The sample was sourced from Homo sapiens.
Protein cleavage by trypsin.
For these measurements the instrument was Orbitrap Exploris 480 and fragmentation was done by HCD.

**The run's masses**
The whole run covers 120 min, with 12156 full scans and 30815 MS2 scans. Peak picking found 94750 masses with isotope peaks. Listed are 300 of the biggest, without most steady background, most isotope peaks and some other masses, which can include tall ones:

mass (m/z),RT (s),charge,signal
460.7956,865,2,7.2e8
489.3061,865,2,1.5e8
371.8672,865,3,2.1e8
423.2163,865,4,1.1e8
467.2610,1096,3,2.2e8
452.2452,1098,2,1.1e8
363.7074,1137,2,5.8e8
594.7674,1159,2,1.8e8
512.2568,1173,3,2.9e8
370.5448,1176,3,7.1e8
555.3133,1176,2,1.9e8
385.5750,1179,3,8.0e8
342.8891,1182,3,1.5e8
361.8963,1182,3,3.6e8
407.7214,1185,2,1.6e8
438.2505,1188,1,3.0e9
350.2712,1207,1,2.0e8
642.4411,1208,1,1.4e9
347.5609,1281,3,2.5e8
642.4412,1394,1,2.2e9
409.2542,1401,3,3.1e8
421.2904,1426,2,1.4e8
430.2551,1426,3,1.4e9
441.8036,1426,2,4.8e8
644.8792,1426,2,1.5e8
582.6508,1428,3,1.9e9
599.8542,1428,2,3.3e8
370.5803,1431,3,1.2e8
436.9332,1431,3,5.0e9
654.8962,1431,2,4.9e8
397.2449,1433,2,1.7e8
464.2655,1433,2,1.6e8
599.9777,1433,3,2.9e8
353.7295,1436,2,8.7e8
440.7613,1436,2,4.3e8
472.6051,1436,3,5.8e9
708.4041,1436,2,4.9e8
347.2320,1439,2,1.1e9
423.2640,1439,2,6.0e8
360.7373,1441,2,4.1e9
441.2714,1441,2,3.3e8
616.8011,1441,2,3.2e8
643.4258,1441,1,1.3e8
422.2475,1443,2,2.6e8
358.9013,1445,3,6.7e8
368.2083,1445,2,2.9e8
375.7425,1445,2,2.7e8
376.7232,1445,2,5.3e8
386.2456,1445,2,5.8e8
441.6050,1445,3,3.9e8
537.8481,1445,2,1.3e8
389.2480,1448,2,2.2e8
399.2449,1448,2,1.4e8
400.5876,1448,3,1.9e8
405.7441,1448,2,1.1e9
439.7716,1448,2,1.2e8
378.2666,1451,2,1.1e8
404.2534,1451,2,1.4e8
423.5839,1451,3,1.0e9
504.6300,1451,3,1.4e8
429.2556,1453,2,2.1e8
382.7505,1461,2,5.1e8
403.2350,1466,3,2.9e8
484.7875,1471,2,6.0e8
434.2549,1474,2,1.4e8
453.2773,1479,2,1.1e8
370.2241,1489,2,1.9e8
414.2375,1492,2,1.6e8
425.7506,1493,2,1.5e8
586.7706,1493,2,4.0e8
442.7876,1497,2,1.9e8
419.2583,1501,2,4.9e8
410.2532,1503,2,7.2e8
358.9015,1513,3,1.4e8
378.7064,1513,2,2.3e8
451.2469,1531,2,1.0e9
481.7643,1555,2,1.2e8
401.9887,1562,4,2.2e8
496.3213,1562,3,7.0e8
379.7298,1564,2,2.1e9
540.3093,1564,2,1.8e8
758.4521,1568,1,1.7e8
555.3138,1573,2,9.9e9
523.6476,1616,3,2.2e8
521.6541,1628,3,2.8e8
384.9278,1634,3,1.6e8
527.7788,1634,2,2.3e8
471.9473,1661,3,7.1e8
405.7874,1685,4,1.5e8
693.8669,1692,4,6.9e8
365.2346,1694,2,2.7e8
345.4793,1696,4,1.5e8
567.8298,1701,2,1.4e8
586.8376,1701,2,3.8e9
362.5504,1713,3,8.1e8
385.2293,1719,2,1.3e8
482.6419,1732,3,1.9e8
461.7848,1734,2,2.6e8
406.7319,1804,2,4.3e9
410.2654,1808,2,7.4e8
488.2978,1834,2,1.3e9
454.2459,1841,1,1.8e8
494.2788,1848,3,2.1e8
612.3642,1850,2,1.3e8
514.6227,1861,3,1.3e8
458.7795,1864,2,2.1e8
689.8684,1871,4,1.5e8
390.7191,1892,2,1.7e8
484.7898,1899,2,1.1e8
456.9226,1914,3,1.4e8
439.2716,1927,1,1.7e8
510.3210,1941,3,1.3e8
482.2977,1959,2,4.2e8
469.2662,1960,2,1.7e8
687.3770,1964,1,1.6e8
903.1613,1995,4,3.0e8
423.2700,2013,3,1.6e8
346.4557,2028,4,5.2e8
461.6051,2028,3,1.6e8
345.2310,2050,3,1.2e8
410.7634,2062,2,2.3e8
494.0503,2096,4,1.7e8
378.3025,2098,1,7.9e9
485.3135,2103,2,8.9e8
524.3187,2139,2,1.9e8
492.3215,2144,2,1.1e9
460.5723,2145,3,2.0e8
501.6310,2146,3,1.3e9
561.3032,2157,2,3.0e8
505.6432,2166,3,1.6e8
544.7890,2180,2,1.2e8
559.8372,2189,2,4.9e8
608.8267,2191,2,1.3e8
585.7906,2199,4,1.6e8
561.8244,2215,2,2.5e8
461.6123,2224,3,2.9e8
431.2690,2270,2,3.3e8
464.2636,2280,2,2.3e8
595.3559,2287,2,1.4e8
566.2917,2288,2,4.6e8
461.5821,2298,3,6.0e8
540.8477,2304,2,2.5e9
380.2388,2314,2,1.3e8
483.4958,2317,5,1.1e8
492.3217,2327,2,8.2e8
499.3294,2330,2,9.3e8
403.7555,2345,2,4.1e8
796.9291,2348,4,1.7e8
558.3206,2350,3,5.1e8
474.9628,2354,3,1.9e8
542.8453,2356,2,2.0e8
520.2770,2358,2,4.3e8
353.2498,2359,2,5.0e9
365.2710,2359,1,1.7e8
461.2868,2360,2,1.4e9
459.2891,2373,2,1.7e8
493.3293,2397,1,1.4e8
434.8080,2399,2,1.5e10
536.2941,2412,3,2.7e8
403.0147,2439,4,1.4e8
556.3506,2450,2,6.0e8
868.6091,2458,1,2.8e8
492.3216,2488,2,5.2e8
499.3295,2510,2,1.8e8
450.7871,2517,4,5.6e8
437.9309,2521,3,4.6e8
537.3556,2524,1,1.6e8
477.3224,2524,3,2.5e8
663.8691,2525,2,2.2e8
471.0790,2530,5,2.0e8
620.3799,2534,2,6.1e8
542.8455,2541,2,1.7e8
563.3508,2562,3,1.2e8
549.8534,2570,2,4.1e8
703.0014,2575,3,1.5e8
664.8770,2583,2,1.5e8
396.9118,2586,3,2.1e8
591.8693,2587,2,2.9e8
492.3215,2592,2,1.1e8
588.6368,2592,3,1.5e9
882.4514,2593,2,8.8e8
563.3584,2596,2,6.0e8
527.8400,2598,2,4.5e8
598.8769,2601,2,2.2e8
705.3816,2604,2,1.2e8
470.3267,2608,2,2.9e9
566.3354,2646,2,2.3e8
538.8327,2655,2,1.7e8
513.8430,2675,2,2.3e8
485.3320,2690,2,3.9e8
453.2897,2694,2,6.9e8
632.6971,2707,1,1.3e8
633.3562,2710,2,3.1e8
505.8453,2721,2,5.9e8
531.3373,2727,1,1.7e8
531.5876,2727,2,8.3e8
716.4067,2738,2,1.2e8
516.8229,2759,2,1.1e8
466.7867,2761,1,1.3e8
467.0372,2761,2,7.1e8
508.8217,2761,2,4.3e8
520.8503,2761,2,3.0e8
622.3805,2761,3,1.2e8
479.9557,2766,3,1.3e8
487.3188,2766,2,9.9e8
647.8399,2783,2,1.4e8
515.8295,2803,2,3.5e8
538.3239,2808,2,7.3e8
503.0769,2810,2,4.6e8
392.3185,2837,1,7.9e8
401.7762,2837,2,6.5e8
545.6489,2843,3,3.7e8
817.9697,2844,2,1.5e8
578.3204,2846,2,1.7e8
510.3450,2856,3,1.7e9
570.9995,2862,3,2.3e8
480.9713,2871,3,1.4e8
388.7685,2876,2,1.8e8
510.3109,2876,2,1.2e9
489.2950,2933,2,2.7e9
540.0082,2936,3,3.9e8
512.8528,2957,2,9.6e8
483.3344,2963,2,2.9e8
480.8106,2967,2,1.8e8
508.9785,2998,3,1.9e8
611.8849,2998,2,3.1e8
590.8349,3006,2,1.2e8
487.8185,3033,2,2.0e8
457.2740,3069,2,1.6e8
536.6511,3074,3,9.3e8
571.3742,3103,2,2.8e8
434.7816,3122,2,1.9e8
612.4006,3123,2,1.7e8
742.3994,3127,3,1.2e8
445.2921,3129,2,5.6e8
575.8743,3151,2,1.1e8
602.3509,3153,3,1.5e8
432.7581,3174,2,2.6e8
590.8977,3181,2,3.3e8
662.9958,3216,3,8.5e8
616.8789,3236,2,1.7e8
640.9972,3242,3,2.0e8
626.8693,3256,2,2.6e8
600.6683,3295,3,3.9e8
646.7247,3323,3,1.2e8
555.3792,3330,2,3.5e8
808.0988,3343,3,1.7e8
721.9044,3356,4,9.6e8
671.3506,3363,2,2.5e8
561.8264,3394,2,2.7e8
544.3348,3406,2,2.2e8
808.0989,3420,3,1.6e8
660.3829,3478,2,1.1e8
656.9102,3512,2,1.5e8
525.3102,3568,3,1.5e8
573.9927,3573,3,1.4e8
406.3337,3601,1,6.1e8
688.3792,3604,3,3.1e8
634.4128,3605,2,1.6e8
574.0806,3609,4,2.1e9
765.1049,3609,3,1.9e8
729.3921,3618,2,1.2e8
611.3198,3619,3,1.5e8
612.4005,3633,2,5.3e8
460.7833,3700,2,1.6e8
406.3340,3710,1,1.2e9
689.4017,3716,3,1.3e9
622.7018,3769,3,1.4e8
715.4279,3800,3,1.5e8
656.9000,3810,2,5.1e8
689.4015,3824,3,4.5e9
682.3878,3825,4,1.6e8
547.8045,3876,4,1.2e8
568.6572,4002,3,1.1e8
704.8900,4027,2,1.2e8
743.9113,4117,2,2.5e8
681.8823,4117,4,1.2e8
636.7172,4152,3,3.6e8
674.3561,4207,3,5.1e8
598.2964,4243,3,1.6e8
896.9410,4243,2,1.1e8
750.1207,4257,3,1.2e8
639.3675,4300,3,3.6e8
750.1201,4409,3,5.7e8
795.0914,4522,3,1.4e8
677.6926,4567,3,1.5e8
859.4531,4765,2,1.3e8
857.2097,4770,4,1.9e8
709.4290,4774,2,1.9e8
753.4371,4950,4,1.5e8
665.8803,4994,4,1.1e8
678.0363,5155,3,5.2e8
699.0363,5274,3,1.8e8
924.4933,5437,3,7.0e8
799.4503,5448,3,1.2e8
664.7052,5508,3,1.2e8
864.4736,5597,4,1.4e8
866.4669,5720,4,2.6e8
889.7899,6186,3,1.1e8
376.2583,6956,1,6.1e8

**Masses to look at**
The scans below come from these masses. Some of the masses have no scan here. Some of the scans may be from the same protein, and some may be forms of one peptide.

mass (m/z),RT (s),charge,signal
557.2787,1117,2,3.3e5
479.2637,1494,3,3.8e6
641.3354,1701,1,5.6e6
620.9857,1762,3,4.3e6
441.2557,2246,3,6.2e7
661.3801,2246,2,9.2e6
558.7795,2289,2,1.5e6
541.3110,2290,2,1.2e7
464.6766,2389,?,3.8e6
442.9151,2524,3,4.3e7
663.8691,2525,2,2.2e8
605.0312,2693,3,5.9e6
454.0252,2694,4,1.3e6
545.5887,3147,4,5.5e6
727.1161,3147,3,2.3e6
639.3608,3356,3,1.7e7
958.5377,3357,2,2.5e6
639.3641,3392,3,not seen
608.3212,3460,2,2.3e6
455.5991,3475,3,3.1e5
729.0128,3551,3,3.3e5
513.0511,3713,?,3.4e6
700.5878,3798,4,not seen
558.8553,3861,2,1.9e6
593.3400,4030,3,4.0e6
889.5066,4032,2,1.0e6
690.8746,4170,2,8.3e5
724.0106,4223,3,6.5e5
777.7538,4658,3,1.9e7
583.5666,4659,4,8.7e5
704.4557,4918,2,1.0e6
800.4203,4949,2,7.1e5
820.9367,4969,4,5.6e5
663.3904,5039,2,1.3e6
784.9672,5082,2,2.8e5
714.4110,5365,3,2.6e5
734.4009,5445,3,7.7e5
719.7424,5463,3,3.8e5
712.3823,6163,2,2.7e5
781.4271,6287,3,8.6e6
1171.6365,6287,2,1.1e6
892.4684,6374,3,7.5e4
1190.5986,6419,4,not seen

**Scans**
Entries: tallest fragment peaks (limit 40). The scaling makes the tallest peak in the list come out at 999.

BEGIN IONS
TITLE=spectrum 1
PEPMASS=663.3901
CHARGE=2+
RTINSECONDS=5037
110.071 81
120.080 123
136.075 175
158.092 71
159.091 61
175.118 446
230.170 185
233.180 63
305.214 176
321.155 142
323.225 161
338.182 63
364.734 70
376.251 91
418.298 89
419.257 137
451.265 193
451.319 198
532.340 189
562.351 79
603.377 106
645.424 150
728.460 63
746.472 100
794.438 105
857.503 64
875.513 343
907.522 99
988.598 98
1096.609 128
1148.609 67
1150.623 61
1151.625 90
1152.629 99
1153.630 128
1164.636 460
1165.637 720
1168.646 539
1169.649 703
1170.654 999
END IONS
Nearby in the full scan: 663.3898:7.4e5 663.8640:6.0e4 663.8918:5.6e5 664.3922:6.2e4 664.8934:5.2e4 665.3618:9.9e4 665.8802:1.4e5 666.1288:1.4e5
Ranked matches: {"(tmtpro)-NILTEIYR": 0.99}
From: Ras-related protein Rab-11B (RAB11B, Q15907)
Ions assigned: 136.075 (imm Y); 158.092 (y1-NH3); 175.118 (y1); 305.214 (tag ion); 321.155 (y2-NH3); 338.182 (y2); 419.257 (b1); 451.265 (y3); 532.340 (b2); 645.424 (b3); 728.460 (b4-H2O); 746.472 (b4); 794.438 (y6); 857.503 (b5-H2O); 875.513 (b5); 907.522 (y7); 988.598 (b6)

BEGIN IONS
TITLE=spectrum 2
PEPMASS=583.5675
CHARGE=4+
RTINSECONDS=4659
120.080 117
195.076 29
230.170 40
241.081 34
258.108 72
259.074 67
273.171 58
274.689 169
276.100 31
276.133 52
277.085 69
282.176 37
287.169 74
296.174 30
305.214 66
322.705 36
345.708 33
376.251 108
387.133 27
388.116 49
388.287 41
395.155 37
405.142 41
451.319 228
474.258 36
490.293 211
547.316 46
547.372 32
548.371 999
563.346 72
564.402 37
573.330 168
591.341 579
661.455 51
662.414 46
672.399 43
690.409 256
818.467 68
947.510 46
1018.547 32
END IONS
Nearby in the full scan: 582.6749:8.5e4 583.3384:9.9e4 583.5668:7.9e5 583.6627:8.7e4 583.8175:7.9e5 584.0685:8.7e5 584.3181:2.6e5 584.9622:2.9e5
Ranked matches: {"(tmtpro)-ANTVQEATFQM(ox)ELPK(tmtpro)": 0.99}
From: Inter-alpha-trypsin inhibitor heavy chain H4 (ITIH4, Q14624)
Ions assigned: 120.080 (imm F); 258.108 (internal QE); 259.074 (internal M(ox)E-H2O); 274.689 (y2²⁺); 276.100 (internal QM(ox)); 276.133 (internal FQ); 277.085 (internal M(ox)E); 305.214 (tag ion); 376.251 (b1); 387.133 (internal QM(ox)E-H2O); 405.142 (internal QM(ox)E); 451.319 (y1); 490.293 (b2); 548.371 (y2); 563.346 (a3); 573.330 (b3-H2O); 591.341 (b3); 661.455 (y3); 662.414 (a4); 672.399 (b4-H2O); 690.409 (b4); 818.467 (b5); 947.510 (b6); 1018.547 (b7)

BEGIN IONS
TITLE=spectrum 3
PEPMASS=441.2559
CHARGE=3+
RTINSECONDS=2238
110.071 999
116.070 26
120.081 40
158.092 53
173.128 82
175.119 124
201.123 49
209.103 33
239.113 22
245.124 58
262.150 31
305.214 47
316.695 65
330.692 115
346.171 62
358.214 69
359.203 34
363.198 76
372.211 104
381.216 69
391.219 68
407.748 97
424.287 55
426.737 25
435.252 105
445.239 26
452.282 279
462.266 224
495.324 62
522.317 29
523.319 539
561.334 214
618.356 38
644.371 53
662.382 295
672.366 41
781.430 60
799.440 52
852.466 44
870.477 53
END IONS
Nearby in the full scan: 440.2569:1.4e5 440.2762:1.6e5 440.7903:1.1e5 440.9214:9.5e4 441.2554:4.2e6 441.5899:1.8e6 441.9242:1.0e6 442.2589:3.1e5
Ranked matches: {"(tmtpro)-FAHTVVTSR": 0.99}
From: Inter-alpha-trypsin inhibitor heavy chain H4 (ITIH4, Q14624)
Ions assigned: 110.071 (imm H); 120.081 (imm F); 158.092 (y1-NH3); 173.128 (internal TV-CO); 175.119 (y1); 201.123 (internal TV); 209.103 (internal AH); 239.113 (internal HT); 245.124 (y2-NH3); 262.150 (y2); 305.214 (tag ion); 330.692 (b3²⁺); 346.171 (y3-NH3); 363.198 (y3); 372.211 (b4-H2O²⁺); 381.216 (b4²⁺); 391.219 (y7-H2O²⁺); 424.287 (a1); 426.737 (y8-H2O²⁺); 435.252 (precursor-H2O³⁺); 445.239 (y4-NH3); 452.282 (b1); 462.266 (y4); 495.324 (a2); 523.319 (b2); 561.334 (y5); 644.371 (y6-H2O); 662.382 (y6); 781.430 (y7-H2O); 799.440 (y7); 852.466 (y8-H2O); 870.477 (y8)

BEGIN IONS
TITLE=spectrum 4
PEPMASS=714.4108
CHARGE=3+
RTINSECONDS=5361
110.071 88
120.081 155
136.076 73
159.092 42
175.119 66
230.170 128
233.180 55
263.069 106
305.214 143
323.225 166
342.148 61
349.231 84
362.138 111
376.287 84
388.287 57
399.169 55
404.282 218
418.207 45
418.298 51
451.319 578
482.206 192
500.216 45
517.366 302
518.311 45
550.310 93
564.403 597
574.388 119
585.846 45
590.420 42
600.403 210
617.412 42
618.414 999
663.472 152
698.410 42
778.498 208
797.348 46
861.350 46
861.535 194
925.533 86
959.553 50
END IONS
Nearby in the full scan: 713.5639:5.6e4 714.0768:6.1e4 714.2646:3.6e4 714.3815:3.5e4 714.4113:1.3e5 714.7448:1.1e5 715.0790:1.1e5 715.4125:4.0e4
Ranked matches: {"(tmtpro)-VLTPPM(ox)GTVM(ox)DVLK(tmtpro)": 0.99}
From: Transforming growth factor-beta-induced protein ig-h3 (TGFBI, Q15582)
Ions assigned: 263.069 (internal M(ox)D); 305.214 (tag ion); 342.148 (internal PPM(ox)); 362.138 (internal VM(ox)D); 376.287 (a1); 399.169 (internal PPM(ox)G); 404.282 (b1); 451.319 (y1); 500.216 (internal PPM(ox)GT); 517.366 (b2); 564.403 (y2); 590.420 (a3); 600.403 (b3-H2O); 618.414 (b3); 663.472 (y3); 778.498 (y4); 861.535 (y5-CH4SO); 925.533 (y5); 959.553 (b6)

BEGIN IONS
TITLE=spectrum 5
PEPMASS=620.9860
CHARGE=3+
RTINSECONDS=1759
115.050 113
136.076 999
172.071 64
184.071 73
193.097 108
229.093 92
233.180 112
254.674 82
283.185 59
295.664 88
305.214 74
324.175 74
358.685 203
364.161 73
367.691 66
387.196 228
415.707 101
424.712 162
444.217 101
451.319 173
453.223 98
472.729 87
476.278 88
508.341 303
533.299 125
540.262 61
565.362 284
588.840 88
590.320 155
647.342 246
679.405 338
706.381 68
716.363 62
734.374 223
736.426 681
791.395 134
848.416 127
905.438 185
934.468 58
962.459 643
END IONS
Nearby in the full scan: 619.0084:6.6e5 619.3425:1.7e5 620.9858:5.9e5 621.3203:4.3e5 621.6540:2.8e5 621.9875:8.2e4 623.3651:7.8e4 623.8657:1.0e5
Ranked matches: {"(tmtpro)-EGWGGGGTRSVTFSR picked at isotope +3": 0.35}
From: Unconventional myosin-If (MYO1F, O00160), if the peptide is right
Ions assigned: 305.214 (tag ion); 706.381 (a4); 716.363 (b4-H2O); 734.374 (b4); 791.395 (b5); 848.416 (b6); 905.438 (b7)

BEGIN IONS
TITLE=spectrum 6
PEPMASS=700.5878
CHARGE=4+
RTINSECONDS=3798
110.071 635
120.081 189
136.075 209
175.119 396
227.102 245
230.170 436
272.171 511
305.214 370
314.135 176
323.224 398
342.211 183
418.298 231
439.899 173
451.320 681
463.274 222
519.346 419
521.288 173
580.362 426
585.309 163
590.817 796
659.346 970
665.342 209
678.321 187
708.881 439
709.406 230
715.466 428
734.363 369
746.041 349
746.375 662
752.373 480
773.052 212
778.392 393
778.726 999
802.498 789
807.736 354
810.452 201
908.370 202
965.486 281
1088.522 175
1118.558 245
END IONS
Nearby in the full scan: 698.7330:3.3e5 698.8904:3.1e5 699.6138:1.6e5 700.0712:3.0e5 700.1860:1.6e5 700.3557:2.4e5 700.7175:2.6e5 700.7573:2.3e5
Ranked matches: {"(tmtpro)-DQTIRFDHVITNM(ox)N(deam)N(deam)NYEPR": 0.70, "(tmtpro)-DQTIRFDHVITN(deam)M(ox)NN(deam)NYEPR": 0.10}
The fragments leave the site open.
From: Complement C1q subcomponent subunit B (C1QB, P02746), if the peptide is right
Ions assigned for the leading candidate: 110.071 (imm H); 120.081 (imm F); 136.075 (imm Y); 175.119 (y1); 272.171 (y2); 305.214 (tag ion); 439.899 (b8³⁺); 590.817 (b7²⁺); 659.346 (b8²⁺); 678.321 (y5); 708.881 (b9²⁺); 908.370 (y7)

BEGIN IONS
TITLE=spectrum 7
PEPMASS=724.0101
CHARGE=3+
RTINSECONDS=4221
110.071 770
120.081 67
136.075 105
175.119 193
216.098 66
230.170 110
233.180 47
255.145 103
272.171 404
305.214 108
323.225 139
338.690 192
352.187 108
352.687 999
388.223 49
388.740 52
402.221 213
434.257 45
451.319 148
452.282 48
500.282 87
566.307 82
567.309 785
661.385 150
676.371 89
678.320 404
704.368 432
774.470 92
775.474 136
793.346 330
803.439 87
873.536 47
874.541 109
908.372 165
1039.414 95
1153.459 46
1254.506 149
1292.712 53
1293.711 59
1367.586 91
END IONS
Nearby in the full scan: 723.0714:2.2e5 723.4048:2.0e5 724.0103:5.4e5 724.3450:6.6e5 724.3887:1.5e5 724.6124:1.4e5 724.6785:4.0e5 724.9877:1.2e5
Ranked matches: {"(tmtpro)-FDHVITNMN(deam)N(deam)NYEPR": 0.98}
From: Complement C1q subcomponent subunit B (C1QB, P02746)
Ions assigned: 110.071 (imm H); 120.081 (imm F); 136.075 (imm Y); 175.119 (y1); 216.098 (internal TN); 255.145 (y2-NH3); 272.171 (y2); 305.214 (tag ion); 352.687 (b3²⁺); 402.221 (b4²⁺); 452.282 (b1); 500.282 (b6-H2O²⁺); 566.307 (b7²⁺); 567.309 (b2); 676.371 (a3); 678.320 (y5); 704.368 (b3); 793.346 (y6); 803.439 (b4); 908.372 (y7); 1039.414 (y8); 1153.459 (y9); 1254.506 (y10); 1367.586 (y11)

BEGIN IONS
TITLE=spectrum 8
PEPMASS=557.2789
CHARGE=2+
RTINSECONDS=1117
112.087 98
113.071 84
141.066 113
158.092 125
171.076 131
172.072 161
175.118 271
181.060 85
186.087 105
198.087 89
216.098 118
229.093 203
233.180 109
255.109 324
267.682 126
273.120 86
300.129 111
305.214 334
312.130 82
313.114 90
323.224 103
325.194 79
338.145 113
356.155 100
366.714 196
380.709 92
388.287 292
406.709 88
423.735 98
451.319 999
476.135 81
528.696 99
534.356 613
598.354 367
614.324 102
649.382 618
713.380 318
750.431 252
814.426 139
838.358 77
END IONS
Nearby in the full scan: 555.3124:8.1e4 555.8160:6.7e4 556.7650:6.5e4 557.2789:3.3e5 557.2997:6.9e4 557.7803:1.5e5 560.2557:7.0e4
Ranked matches: {"AGGNTDM(ox)K(tmtpro)": 0.99}
From: Leiomodin-1 (LMOD1, P29536)
Ions assigned: 158.092 (a3); 186.087 (b3); 229.093 (internal GGN); 255.109 (internal GNT-H2O); 273.120 (internal GNT); 300.129 (b4); 305.214 (tag ion); 451.319 (y1); 534.356 (y2-CH4SO); 598.354 (y2); 649.382 (y3-CH4SO); 713.380 (y3); 750.431 (y4-CH4SO); 814.426 (y4)

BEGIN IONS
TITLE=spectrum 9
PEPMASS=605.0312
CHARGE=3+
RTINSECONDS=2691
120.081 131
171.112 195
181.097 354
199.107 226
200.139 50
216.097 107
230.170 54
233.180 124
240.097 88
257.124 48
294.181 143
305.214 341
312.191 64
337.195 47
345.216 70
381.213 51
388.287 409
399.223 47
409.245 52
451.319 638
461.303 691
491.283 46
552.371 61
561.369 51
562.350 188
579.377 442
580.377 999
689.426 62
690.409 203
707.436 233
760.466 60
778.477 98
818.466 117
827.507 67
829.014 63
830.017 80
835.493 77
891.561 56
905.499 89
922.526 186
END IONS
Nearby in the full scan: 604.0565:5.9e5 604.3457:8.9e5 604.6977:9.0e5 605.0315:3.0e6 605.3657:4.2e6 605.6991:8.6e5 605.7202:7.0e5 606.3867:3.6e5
Ranked matches: {"FK(tmtpro)PTLSQQQK(tmtpro)": 0.99}
From: Inter-alpha-trypsin inhibitor heavy chain H4 (ITIH4, Q14624)
Ions assigned: 120.081 (imm F); 171.112 (internal PT-CO); 181.097 (internal PT-H2O); 199.107 (internal PT); 216.097 (internal SQ); 257.124 (internal QQ); 294.181 (internal PTL-H2O); 305.214 (tag ion); 312.191 (internal PTL); 399.223 (internal PTLS); 451.319 (y1); 561.369 (y2-H2O); 562.350 (y2-NH3); 579.377 (y2); 580.377 (b2); 689.426 (y3-H2O); 690.409 (y3-NH3); 707.436 (y3); 760.466 (b4-H2O); 778.477 (b4); 818.466 (y4-NH3); 835.493 (y4); 891.561 (b5); 905.499 (y5-NH3); 922.526 (y5)

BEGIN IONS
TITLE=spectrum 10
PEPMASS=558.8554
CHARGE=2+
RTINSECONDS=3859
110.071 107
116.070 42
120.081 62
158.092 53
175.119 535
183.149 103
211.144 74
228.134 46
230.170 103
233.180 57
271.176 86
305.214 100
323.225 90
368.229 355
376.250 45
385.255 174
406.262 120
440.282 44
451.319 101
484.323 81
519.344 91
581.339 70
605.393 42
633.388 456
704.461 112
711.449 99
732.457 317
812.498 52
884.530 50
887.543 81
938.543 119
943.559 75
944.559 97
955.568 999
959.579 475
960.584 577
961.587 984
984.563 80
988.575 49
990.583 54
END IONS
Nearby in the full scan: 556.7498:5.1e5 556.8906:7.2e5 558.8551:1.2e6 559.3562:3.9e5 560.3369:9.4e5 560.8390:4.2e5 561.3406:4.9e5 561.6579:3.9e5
Ranked matches: {"(tmtpro)-TINVPLR": 0.99}
From: Complement C1q subcomponent subunit B (C1QB, P02746)
Ions assigned: 158.092 (y1-NH3); 175.119 (y1); 271.176 (y2-NH3); 305.214 (tag ion); 368.229 (y3-NH3); 385.255 (y3); 406.262 (b1); 484.323 (y4); 519.344 (b2); 581.339 (y5-NH3); 605.393 (a3); 633.388 (b3); 704.461 (a4); 711.449 (y6); 732.457 (b4)

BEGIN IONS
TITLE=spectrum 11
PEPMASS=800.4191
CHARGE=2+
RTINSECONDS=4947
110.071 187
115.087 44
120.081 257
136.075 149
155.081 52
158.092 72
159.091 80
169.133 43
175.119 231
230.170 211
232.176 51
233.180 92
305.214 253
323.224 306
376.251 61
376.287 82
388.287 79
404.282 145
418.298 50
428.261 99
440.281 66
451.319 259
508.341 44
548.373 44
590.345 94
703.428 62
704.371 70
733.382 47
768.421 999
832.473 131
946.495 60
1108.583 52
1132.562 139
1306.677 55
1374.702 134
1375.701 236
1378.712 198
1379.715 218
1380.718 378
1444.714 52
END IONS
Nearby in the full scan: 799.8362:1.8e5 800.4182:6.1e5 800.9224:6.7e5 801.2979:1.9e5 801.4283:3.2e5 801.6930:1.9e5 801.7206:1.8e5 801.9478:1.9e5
Ranked matches: {"(tmtpro)-VGEIEFEGLM(ox)R": 0.99}
From: Gamma-adducin (ADD3, Q9UEY8)
Ions assigned: 120.081 (imm F); 158.092 (y1-NH3); 175.119 (y1); 305.214 (tag ion); 376.287 (a1); 404.282 (b1); 428.261 (y4-CH4SO); 590.345 (b3); 703.428 (b4); 704.371 (y6-CH4SO); 768.421 (precursor-CH4SO²⁺); 832.473 (b5); 946.495 (y8-CH4SO); 1108.583 (b7); 1132.562 (y10-CH4SO)

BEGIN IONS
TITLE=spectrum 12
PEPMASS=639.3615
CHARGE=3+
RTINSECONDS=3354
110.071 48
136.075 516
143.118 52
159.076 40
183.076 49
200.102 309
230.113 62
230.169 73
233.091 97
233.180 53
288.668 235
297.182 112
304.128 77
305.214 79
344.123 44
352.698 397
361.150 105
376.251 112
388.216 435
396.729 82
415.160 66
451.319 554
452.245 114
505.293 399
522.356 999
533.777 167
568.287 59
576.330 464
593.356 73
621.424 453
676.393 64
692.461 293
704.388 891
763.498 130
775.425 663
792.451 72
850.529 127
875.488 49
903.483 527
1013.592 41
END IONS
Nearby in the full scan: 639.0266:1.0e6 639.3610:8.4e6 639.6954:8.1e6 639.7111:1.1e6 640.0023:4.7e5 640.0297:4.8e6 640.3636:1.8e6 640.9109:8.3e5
Ranked matches: {"(tmtpro)-AEAQAQYSAAVAK(tmtpro)": 0.99}
From: Inter-alpha-trypsin inhibitor heavy chain H4 (ITIH4, Q14624)
Ions assigned: 136.075 (imm Y); 159.076 (internal SA); 200.102 (internal AQ); 230.113 (internal SAA); 305.214 (tag ion); 376.251 (b1); 451.319 (y1); 505.293 (b2); 522.356 (y2); 576.330 (b3); 621.424 (y3); 676.393 (a4); 692.461 (y4); 704.388 (b4); 763.498 (y5); 775.425 (b5); 850.529 (y6); 875.488 (a6); 903.483 (b6); 1013.592 (y7)

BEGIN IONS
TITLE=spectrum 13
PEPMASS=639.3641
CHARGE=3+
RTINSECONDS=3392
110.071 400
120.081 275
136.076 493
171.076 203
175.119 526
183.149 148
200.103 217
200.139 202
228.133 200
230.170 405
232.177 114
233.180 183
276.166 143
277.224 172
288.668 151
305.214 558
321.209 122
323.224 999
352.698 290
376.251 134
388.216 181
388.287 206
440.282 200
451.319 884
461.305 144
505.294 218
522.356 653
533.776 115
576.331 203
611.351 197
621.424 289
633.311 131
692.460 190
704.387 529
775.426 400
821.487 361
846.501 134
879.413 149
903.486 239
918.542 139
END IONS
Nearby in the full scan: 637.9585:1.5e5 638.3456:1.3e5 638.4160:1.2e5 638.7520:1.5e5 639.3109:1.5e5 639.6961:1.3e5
The same precursor as scan 12. Recurring here: that scan's b3, b4, b5, b6, y1, y2, y3 and y4.
Ranked matches: {"(tmtpro)-AEAQAQYSAAVAK(tmtpro)": 0.99}
From: Inter-alpha-trypsin inhibitor heavy chain H4 (ITIH4, Q14624)
Ions assigned: 136.076 (imm Y); 305.214 (tag ion); 376.251 (b1); 451.319 (y1); 505.294 (b2); 522.356 (y2); 576.331 (b3); 621.424 (y3); 692.460 (y4); 704.387 (b4); 775.426 (b5); 903.486 (b6)

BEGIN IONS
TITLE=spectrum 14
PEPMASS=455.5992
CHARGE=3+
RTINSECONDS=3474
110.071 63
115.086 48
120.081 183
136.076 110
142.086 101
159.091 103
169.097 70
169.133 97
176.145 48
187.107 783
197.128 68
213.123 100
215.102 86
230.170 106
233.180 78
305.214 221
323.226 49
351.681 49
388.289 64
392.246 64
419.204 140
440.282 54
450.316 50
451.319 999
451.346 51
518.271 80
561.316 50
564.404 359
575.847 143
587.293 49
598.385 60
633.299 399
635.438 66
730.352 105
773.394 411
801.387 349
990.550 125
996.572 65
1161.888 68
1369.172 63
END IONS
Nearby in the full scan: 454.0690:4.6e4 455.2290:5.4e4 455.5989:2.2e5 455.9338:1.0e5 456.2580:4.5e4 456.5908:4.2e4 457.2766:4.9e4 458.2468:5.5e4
Ranked matches: {"DVFRDPALK(tmtpro)": 0.99}
From: Large ribosomal subunit protein eL27 (RPL27, P61353)
Ions assigned: 120.081 (imm F); 169.097 (internal PA); 187.107 (a2); 215.102 (b2); 305.214 (tag ion); 419.204 (internal FRD); 451.319 (y1); 518.271 (b4); 564.404 (y2); 575.847 (y7²⁺); 633.299 (b5); 635.438 (y3); 730.352 (b6); 773.394 (a7); 801.387 (b7)

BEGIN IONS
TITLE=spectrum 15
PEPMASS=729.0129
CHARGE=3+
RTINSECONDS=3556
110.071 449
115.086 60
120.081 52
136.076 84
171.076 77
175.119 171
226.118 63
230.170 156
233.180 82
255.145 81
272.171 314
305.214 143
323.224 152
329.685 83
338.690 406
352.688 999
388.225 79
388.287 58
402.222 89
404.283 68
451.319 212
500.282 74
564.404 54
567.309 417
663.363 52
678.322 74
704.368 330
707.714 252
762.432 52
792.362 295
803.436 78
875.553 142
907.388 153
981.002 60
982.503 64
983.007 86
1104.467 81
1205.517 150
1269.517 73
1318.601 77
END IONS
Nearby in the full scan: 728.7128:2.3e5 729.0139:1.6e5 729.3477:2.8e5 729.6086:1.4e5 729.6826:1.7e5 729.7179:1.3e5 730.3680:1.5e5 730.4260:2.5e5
Against scan 7, the neutral mass is about 15.01 Da heavier. The peaks in common include that scan's b2, b3, b3²⁺, b4, b4²⁺, y1, y2 and y5. Moved by the same mass: scan 7's y10 to 1269.517.
Ranked matches: {"(tmtpro)-FDHVITNM(ox)N(deam)NNYEPR": 0.95}
From: Complement C1q subcomponent subunit B (C1QB, P02746)
Ions assigned: 110.071 (imm H); 120.081 (imm F); 136.076 (imm Y); 175.119 (y1); 255.145 (y2-NH3); 272.171 (y2); 305.214 (tag ion); 352.688 (b3²⁺); 402.222 (b4²⁺); 500.282 (b6-H2O²⁺); 567.309 (b2); 678.322 (y5); 704.368 (b3); 792.362 (y6); 803.436 (b4); 907.388 (y7); 1104.467 (y9-CH4SO); 1205.517 (y10-CH4SO); 1269.517 (y10); 1318.601 (y11-CH4SO)

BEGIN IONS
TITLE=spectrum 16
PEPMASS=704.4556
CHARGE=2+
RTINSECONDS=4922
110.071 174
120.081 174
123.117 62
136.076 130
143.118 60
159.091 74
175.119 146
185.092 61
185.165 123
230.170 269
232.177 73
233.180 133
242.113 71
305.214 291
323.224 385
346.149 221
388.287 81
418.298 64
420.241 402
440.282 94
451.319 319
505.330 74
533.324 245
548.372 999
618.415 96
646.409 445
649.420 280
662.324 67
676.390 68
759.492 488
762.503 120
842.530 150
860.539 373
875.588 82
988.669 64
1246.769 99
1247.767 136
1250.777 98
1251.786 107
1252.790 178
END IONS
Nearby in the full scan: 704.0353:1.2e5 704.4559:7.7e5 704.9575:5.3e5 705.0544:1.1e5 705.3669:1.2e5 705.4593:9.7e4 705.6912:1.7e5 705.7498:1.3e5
Ranked matches: {"(tmtpro)-DLILTPK(tmtpro)": 0.85, "(tmtpro)-DLLLTPK(tmtpro)": 0.15}
Mass alone cannot separate the I and L versions.
From: Unconventional myosin-If (MYO1F, O00160) (or a close relative)
Ions assigned for the leading candidate: 305.214 (tag ion); 420.241 (b1); 451.319 (y1); 505.330 (a2); 533.324 (b2); 548.372 (y2); 618.415 (a3); 646.409 (b3); 649.420 (y3); 759.492 (b4); 762.503 (y4); 842.530 (b5-H2O); 860.539 (b5); 875.588 (y5); 988.669 (y6)

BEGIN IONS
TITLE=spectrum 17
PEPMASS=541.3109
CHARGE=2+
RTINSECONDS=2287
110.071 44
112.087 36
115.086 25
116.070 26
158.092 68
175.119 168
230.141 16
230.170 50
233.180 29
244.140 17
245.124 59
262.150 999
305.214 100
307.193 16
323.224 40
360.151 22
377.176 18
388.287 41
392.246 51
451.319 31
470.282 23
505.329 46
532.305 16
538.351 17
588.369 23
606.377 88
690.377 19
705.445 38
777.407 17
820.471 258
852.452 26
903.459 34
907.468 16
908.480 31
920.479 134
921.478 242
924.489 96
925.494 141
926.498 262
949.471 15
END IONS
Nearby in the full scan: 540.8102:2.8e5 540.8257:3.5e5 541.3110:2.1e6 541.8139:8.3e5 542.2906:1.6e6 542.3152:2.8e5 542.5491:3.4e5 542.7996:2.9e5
Ranked matches: {"(tmtpro)-SLTVDSR": 0.99}
From: Inter-alpha-trypsin inhibitor heavy chain H4 (ITIH4, Q14624)
Ions assigned: 112.087 (imm R-NH3); 158.092 (y1-NH3); 175.119 (y1); 244.140 (y2-H2O); 245.124 (y2-NH3); 262.150 (y2); 305.214 (tag ion); 360.151 (y3-NH3); 377.176 (y3); 392.246 (b1); 505.329 (b2); 532.305 (precursor-H2O²⁺); 588.369 (b3-H2O); 606.377 (b3); 690.377 (y6); 705.445 (b4); 820.471 (b5)

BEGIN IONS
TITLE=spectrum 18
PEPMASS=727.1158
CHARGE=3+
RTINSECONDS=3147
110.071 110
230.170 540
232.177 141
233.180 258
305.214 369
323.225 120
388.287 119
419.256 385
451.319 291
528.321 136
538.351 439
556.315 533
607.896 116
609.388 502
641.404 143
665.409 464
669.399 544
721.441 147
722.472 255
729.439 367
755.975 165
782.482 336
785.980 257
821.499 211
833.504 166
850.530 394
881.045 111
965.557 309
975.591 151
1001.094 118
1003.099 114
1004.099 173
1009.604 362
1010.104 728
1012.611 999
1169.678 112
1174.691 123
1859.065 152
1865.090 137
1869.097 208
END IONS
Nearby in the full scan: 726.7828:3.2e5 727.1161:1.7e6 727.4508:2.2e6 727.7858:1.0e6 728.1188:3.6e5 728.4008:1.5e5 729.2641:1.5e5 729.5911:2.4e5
Ranked matches: {"(tmtpro)-NHIIK(tmtpro)DQLASK(tmtpro)": 0.99}
From: Transforming growth factor-beta-induced protein ig-h3 (TGFBI, Q15582)
Ions assigned: 110.071 (imm H); 305.214 (tag ion); 419.256 (b1); 451.319 (y1); 528.321 (a2); 538.351 (y2); 556.315 (b2); 607.896 (b5²⁺); 609.388 (y3); 641.404 (a3); 665.409 (b6²⁺); 669.399 (b3); 721.441 (precursor-NH3³⁺); 722.472 (y4); 729.439 (b7²⁺); 755.975 (y8²⁺); 782.482 (b4); 785.980 (b8²⁺); 821.499 (b9²⁺); 833.504 (y5-NH3); 850.530 (y5); 881.045 (y10²⁺); 965.557 (y6)

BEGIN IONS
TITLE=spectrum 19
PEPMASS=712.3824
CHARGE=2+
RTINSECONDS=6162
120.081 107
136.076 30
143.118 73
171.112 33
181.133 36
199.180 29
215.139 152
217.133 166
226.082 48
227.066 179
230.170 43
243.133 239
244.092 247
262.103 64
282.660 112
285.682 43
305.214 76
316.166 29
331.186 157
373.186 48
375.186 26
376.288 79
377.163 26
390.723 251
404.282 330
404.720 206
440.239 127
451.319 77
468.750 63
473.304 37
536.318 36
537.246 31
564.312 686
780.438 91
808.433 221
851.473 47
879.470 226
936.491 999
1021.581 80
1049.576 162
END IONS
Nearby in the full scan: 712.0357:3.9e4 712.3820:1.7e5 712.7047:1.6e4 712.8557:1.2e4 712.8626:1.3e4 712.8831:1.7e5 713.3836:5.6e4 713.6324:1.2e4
Ranked matches: {"(tmtpro)-VC(cam)PFAGILEN": 0.99}
From: Beta-2-glycoprotein 1 (APOH, P02749)
Ions assigned: 120.081 (imm F); 143.118 (internal GI-CO); 171.112 (internal GI); 215.139 (internal LE-CO); 243.133 (internal LE); 244.092 (y2-H2O); 262.103 (y2); 305.214 (tag ion); 316.166 (internal PFA); 373.186 (internal PFAG); 375.186 (y3); 376.288 (a1); 404.282 (b1); 536.318 (a2); 564.312 (b2); 780.438 (a4); 808.433 (b4); 851.473 (a5); 879.470 (b5); 936.491 (b6); 1021.581 (a7); 1049.576 (b7)

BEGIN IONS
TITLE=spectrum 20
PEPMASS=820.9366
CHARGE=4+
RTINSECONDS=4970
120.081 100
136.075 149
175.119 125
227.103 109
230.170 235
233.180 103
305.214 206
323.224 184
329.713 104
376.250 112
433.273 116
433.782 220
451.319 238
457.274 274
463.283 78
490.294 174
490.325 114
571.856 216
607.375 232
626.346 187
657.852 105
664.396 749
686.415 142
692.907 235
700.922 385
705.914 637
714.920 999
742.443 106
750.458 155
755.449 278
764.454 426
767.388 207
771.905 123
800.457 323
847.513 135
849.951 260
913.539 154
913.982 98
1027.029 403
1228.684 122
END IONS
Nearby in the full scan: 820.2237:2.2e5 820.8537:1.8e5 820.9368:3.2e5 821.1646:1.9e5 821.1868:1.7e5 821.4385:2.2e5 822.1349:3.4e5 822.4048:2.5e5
Ranked matches: {"(tmtpro)-QGPVNLLSDPEQGVEVTGQYEREK(tmtpro)": 0.90}
From: Inter-alpha-trypsin inhibitor heavy chain H4 (ITIH4, Q14624)
Ions assigned: 136.075 (imm Y); 305.214 (tag ion); 433.273 (b1); 451.319 (y1); 490.294 (b2); 657.852 (y8²⁺); 686.415 (b4); 771.905 (y10²⁺); 800.457 (b5); 849.951 (y12²⁺); 913.539 (b6); 913.982 (y13²⁺); 1027.029 (y15²⁺); 1228.684 (b9)

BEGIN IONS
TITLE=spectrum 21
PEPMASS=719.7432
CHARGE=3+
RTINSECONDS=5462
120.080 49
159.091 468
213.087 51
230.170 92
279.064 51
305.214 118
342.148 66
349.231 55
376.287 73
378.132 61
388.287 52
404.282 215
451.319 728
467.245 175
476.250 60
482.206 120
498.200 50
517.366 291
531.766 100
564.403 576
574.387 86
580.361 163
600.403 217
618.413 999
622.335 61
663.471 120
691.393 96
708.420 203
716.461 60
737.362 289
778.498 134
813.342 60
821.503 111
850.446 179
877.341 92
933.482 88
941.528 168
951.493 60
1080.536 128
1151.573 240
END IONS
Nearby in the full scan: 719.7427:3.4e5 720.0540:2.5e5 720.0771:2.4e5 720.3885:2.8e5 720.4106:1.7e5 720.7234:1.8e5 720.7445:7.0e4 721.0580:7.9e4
Relative to scan 4, the neutral mass is about 16.00 Da heavier. Recurring here: scan 4's b1, b2, b3, y1, y2, y3 and y4. Moved by the same mass: that scan's y5 to 941.528.
Ranked matches: {"(tmtpro)-VLTPPM(ox)GTVM(diox)DVLK(tmtpro)": 0.55, "(tmtpro)-VLTP(ox)PMGTVM(diox)DVLK(tmtpro)": 0.15, "(tmtpro)-VLTPP(ox)MGTVM(diox)DVLK(tmtpro)": 0.15}
The fragments leave the site open.
From: Transforming growth factor-beta-induced protein ig-h3 (TGFBI, Q15582)
Ions assigned for the leading candidate: 279.064 (internal M(diox)D); 305.214 (tag ion); 342.148 (internal PPM(ox)); 376.287 (a1); 378.132 (internal VM(diox)D); 404.282 (b1); 451.319 (y1); 517.366 (b2); 564.403 (y2); 600.403 (b3-H2O); 618.413 (b3); 663.471 (y3); 778.498 (y4); 941.528 (y5)

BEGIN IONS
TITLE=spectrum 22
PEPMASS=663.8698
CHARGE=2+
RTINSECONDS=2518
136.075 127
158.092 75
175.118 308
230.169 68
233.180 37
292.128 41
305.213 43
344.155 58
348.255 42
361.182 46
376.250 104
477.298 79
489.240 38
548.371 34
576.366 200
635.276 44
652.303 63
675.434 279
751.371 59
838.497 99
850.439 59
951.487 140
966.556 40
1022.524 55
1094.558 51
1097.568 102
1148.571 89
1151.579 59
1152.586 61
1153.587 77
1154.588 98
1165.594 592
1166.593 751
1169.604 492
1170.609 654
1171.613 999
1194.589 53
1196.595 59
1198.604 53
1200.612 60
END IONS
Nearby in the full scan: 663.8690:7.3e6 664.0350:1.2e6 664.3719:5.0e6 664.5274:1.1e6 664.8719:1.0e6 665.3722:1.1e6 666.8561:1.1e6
Ranked matches: {"(tmtpro)-ATVVYQGER": 0.99}
From: Beta-2-glycoprotein 1 (APOH, P02749)
Ions assigned: 136.075 (imm Y); 158.092 (y1-NH3); 175.118 (y1); 305.213 (tag ion); 344.155 (y3-NH3); 348.255 (a1); 361.182 (y3); 376.250 (b1); 477.298 (b2); 489.240 (y4); 548.371 (a3); 576.366 (b3); 635.276 (y5-NH3); 652.303 (y5); 675.434 (b4); 751.371 (y6); 838.497 (b5); 850.439 (y7); 951.487 (y8); 966.556 (b6)

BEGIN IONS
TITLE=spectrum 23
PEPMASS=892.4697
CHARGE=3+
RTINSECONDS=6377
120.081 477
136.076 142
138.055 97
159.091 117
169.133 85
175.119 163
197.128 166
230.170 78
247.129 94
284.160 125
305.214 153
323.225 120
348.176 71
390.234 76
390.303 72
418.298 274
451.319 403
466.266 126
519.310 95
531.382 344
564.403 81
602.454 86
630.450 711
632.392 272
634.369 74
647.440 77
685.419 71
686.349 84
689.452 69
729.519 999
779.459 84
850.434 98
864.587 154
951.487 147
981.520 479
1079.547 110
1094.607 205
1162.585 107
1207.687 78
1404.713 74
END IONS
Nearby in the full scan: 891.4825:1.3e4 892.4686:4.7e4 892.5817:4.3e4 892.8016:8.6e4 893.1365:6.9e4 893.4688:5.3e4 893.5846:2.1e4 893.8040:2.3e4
Ranked matches: {"(tmtpro)-DVLFSDLIELM(ox)QTSEQAFLR": 0.99}
From: Unconventional myosin-If (MYO1F, O00160)
Ions assigned: 120.081 (imm F); 175.119 (y1); 305.214 (tag ion); 519.310 (b2); 632.392 (b3); 634.369 (y5); 779.459 (b4); 850.434 (y7); 951.487 (y8); 981.520 (b6); 1079.547 (y9); 1094.607 (b7); 1162.585 (y10-CH4SO); 1207.687 (b8); 1404.713 (y12-CH4SO)

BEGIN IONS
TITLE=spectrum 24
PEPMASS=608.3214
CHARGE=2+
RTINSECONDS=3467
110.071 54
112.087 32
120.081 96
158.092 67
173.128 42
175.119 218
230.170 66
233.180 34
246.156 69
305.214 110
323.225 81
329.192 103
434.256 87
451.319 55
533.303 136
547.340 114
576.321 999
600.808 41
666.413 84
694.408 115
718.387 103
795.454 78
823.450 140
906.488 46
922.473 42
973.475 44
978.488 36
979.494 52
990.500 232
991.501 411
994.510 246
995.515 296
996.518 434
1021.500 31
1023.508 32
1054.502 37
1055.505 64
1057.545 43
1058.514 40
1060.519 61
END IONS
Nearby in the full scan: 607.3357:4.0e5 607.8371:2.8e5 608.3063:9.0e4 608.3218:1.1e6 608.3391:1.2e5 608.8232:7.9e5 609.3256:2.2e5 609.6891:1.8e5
Ranked matches: {"(tmtpro)-ELFEM(ox)AR": 0.98}
From: 26S proteasome regulatory subunit 7 (PSMC2, P35998)
Ions assigned: 112.087 (imm R-NH3); 120.081 (imm F); 158.092 (y1-NH3); 175.119 (y1); 246.156 (y2); 305.214 (tag ion); 329.192 (y3-CH4SO); 434.256 (b1); 547.340 (b2); 576.321 (precursor-CH4SO²⁺); 666.413 (a3); 694.408 (b3); 718.387 (y6-CH4SO); 795.454 (a4); 823.450 (b4); 906.488 (b5-CH4SO); 1023.508 (b6-H2O)

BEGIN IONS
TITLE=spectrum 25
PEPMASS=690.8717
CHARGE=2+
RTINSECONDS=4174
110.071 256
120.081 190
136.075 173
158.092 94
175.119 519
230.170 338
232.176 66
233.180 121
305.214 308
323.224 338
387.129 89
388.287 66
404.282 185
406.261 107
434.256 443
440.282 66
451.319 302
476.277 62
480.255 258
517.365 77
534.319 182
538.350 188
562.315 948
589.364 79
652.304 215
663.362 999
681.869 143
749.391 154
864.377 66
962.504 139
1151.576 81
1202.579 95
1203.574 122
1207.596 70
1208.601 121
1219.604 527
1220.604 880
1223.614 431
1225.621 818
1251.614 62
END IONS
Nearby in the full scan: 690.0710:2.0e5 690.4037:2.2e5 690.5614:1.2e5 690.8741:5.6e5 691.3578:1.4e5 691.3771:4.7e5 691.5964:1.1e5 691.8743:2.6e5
Ranked matches: {"(tmtpro)-GNLC(cam)VNLMR": 0.90}
From: Complement C1q subcomponent subunit B (C1QB, P02746)
Ions assigned: 158.092 (y1-NH3); 175.119 (y1); 305.214 (tag ion); 476.277 (b2); 589.364 (b3); 681.869 (precursor-H2O²⁺); 749.391 (b4); 962.504 (b6)

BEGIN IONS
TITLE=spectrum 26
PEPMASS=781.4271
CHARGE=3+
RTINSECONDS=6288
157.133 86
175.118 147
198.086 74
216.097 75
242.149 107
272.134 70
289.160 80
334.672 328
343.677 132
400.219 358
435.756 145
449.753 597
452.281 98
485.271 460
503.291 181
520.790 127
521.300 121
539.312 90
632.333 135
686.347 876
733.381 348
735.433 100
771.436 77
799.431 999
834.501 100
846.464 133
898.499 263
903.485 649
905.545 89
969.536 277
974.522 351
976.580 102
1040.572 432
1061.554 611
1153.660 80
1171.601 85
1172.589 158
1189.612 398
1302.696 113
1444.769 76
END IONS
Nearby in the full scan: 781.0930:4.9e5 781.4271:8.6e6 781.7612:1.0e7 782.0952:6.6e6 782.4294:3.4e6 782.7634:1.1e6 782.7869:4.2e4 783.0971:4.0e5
Ranked matches: {"(tmtpro)-FSM(ox)LVAAIQSAGLTETLNR": 0.99}
From: Transforming growth factor-beta-induced protein ig-h3 (TGFBI, Q15582)
Ions assigned: 175.118 (y1); 198.086 (internal QS-H2O); 216.097 (internal QS); 242.149 (internal IQ); 272.134 (y2-NH3); 289.160 (y2); 400.219 (internal AIQS); 452.281 (b1); 503.291 (y4); 521.300 (b2-H2O); 539.312 (b2); 632.333 (y5); 686.347 (b3); 733.381 (y6); 735.433 (b4-CH4SO); 771.436 (a4); 799.431 (b4); 834.501 (b5-CH4SO); 846.464 (y7); 898.499 (b5); 903.485 (y8); 969.536 (b6); 974.522 (y9); 976.580 (b7-CH4SO); 1040.572 (b7); 1061.554 (y10); 1153.660 (b8); 1171.601 (y11-H2O); 1172.589 (y11-NH3); 1189.612 (y11); 1302.696 (y12); 1444.769 (y14)

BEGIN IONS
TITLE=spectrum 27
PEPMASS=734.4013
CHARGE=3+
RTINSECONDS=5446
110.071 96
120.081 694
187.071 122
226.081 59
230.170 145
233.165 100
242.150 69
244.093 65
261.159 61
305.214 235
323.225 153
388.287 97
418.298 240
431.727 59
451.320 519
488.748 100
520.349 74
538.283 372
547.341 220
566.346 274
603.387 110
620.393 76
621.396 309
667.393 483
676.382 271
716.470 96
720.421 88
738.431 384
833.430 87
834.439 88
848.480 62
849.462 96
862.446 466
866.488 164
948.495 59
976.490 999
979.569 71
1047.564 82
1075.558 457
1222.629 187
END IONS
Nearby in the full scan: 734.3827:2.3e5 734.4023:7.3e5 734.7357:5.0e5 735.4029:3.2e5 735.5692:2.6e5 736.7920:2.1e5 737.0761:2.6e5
Ranked matches: {"(tmtpro)-LEQ(deam)GENVFLQATDK(tmtpro)": 0.99}
From: Complement C1q subcomponent subunit B (C1QB, P02746)
Ions assigned: 120.081 (imm F); 187.071 (internal Q(deam)G); 226.081 (internal EN-H2O); 233.165 (internal FL-CO); 242.150 (internal LQ); 244.093 (internal EN); 261.159 (internal FL); 305.214 (tag ion); 418.298 (b1); 451.320 (y1); 547.341 (b2); 566.346 (y2); 667.393 (y3); 676.382 (b3); 720.421 (y4-H2O); 738.431 (y4); 848.480 (y5-H2O); 849.462 (y5-NH3); 862.446 (b5); 866.488 (y5); 948.495 (a6); 976.490 (b6); 979.569 (y6); 1047.564 (a7); 1075.558 (b7); 1222.629 (b8)

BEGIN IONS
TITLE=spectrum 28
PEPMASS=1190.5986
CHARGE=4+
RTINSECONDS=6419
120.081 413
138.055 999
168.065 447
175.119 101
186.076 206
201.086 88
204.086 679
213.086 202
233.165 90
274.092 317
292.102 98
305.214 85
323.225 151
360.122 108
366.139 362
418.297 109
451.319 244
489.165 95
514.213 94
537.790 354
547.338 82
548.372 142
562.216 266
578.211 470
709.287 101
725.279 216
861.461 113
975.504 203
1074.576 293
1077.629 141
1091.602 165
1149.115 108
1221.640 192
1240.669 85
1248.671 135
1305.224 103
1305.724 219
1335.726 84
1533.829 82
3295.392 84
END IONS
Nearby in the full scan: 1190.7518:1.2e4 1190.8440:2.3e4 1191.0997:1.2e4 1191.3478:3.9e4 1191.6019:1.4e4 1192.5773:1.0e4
Ranked matches: {"(tmtpro)-LEQGENVFLQATDK(tmtpro)NSLLGMEGAN(deam)SIFSGFLLFPDM(ox)EA picked at isotope +1": 0.45, "(tmtpro)-LEQGENVFLQATDK(tmtpro)N(deam)SLLGMEGANSIFSGFLLFPDM(ox)EA picked at isotope +1": 0.35}
From: Complement C1q subcomponent subunit B (C1QB, P02746)
Ions assigned for the leading candidate: 120.081 (imm F); 201.086 (y2-H2O); 305.214 (tag ion); 360.122 (internal PDM(ox)); 418.297 (b1); 489.165 (internal PDM(ox)E); 514.213 (y5-CH4SO); 547.338 (b2); 578.211 (y5); 725.279 (y6); 861.461 (b5); 975.504 (b6); 1074.576 (b7); 1091.602 (b14²⁺); 1221.640 (b8); 1248.671 (b17²⁺); 1305.224 (b18²⁺); 1305.724 (b18²⁺ iso1); 1533.829 (b11)

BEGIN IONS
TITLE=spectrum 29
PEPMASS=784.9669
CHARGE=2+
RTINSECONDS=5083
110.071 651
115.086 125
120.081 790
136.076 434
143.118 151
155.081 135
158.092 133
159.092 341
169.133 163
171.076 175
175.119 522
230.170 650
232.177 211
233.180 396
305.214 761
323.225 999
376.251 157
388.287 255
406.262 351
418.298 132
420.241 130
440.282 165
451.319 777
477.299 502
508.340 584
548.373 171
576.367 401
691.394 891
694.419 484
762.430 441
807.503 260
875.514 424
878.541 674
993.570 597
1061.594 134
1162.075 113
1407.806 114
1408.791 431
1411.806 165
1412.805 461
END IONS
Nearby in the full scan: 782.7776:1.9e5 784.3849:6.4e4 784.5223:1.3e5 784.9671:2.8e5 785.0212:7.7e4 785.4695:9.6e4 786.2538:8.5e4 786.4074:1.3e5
Ranked matches: {"(tmtpro)-TAVN(deam)ALWGK(tmtpro)": 0.99}
From: Hemoglobin subunit delta (HBD, P02042) (or a close relative)
Ions assigned: 159.092 (imm W); 305.214 (tag ion); 406.262 (b1); 451.319 (y1); 477.299 (b2); 508.340 (y2); 548.373 (a3); 576.367 (b3); 691.394 (b4); 694.419 (y3); 762.430 (b5); 807.503 (y4); 875.514 (b6); 878.541 (y5); 993.570 (y6); 1061.594 (b7)

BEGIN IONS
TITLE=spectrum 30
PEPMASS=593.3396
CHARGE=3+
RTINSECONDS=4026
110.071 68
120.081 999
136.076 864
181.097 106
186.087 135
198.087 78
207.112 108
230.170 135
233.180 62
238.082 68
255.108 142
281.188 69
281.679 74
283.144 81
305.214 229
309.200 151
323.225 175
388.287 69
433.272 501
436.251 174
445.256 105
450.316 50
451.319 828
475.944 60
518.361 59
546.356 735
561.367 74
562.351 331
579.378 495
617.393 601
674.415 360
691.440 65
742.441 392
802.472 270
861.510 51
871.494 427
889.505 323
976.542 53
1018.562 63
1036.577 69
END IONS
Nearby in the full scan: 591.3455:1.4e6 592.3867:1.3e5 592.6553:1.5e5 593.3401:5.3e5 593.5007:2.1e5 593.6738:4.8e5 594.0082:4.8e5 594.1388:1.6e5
Ranked matches: {"(tmtpro)-QLAGQSFYQK(tmtpro)": 0.99}
From: Filamin-binding LIM protein 1 (FBLIM1, Q8WUP2)
Ions assigned: 120.081 (imm F); 136.076 (imm Y); 186.087 (internal GQ); 281.679 (y2-NH3²⁺); 305.214 (tag ion); 433.272 (b1); 445.256 (y4²⁺); 451.319 (y1); 518.361 (a2); 546.356 (b2); 561.367 (y2-H2O); 562.351 (y2-NH3); 579.378 (y2); 617.393 (b3); 674.415 (b4); 742.441 (y3); 802.472 (b5); 861.510 (a6); 871.494 (b6-H2O); 889.505 (b6); 976.542 (y5); 1018.562 (b7-H2O); 1036.577 (b7)

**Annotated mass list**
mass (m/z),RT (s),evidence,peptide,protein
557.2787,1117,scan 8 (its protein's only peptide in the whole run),AGGNTDM(ox)K(tmtpro),LMOD1 (rests on one peptide)
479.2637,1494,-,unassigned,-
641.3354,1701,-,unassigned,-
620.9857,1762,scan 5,(tmtpro)-EGWGGGGTRSVTFSR picked at isotope +3 (only a guess),"MYO1F, if the peptide is right"
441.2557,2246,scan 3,(tmtpro)-FAHTVVTSR,ITIH4
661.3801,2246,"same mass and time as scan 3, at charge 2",(tmtpro)-FAHTVVTSR,ITIH4
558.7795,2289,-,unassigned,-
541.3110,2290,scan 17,(tmtpro)-SLTVDSR,ITIH4
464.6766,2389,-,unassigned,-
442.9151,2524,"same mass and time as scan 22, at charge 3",(tmtpro)-ATVVYQGER,APOH
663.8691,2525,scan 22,(tmtpro)-ATVVYQGER,APOH
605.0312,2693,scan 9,FK(tmtpro)PTLSQQQK(tmtpro),ITIH4
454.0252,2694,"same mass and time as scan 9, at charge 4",FK(tmtpro)PTLSQQQK(tmtpro),ITIH4
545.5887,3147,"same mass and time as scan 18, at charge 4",(tmtpro)-NHIIK(tmtpro)DQLASK(tmtpro),TGFBI
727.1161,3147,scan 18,(tmtpro)-NHIIK(tmtpro)DQLASK(tmtpro),TGFBI
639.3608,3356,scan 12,(tmtpro)-AEAQAQYSAAVAK(tmtpro),ITIH4
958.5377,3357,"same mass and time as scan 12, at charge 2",(tmtpro)-AEAQAQYSAAVAK(tmtpro),ITIH4
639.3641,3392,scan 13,(tmtpro)-AEAQAQYSAAVAK(tmtpro),ITIH4
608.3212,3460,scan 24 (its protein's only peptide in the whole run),(tmtpro)-ELFEM(ox)AR,PSMC2 (rests on one peptide)
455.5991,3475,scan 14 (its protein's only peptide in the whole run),DVFRDPALK(tmtpro),RPL27 (rests on one peptide)
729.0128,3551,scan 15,(tmtpro)-FDHVITNM(ox)N(deam)NNYEPR,C1QB
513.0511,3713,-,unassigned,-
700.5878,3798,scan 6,(tmtpro)-DQTIRFDHVITNM(ox)N(deam)N(deam)NYEPR (uncertain),"C1QB, if the peptide is right"
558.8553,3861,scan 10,(tmtpro)-TINVPLR,C1QB
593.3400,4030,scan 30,(tmtpro)-QLAGQSFYQK(tmtpro),FBLIM1
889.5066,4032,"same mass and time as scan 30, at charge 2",(tmtpro)-QLAGQSFYQK(tmtpro),FBLIM1
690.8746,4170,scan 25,(tmtpro)-GNLC(cam)VNLMR,C1QB
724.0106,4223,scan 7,(tmtpro)-FDHVITNMN(deam)N(deam)NYEPR,C1QB
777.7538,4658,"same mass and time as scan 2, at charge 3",(tmtpro)-ANTVQEATFQM(ox)ELPK(tmtpro),ITIH4
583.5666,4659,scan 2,(tmtpro)-ANTVQEATFQM(ox)ELPK(tmtpro),ITIH4
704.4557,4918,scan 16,(tmtpro)-DLILTPK(tmtpro),MYO1F (or a close relative)
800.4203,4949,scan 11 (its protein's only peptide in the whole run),(tmtpro)-VGEIEFEGLM(ox)R,ADD3 (rests on one peptide)
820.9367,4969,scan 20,(tmtpro)-QGPVNLLSDPEQGVEVTGQYEREK(tmtpro),ITIH4
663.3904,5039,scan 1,(tmtpro)-NILTEIYR,RAB11B
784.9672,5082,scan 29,(tmtpro)-TAVN(deam)ALWGK(tmtpro),HBD (or a close relative)
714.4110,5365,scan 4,(tmtpro)-VLTPPM(ox)GTVM(ox)DVLK(tmtpro),TGFBI
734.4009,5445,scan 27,(tmtpro)-LEQ(deam)GENVFLQATDK(tmtpro),C1QB
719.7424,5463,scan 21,(tmtpro)-VLTPPM(ox)GTVM(diox)DVLK(tmtpro) (site uncertain),TGFBI
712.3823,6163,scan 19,(tmtpro)-VC(cam)PFAGILEN,APOH
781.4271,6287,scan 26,(tmtpro)-FSM(ox)LVAAIQSAGLTETLNR,TGFBI
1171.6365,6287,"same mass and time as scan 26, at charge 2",(tmtpro)-FSM(ox)LVAAIQSAGLTETLNR,TGFBI
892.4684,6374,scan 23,(tmtpro)-DVLFSDLIELM(ox)QTSEQAFLR,MYO1F
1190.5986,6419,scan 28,(tmtpro)-LEQGENVFLQATDK(tmtpro)NSLLGMEGAN(deam)SIFSGFLLFPDM(ox)EA picked at isotope +1 (uncertain),C1QB

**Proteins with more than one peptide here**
- Scans 2, 3, 9, 12, 13, 17 and 20: 6 peptides of Inter-alpha-trypsin inhibitor heavy chain H4 (ITIH4, Q14624). These scans cover residues 37-43, 48-56, 61-75, 99-111, 215-224 and 754-777 of its 930 residues.
- Scans 4, 18, 21 and 26: 3 peptides of Transforming growth factor-beta-induced protein ig-h3 (TGFBI, Q15582). These scans cover residues 437-447, 497-510 and 515-533 of its 683 residues.
- Scans 7, 10, 15, 25, 27 and 28: 5 peptides of Complement C1q subcomponent subunit B (C1QB, P02746). These scans cover residues 129-135, 142-156, 178-186 and 216-253 of its 253 residues. Scan 6 may belong here too.
- Scans 16 and 23: 2 peptides of Unconventional myosin-If (MYO1F, O00160). These scans cover residues 522-541 and 781-787 of its 1098 residues. 1 of the peptides could also come from a close relative. Scan 5 may belong here too.
- Scans 19 and 22: 2 peptides of Beta-2-glycoprotein 1 (APOH, P02749). These scans cover residues 83-92 and 271-279 of its 345 residues.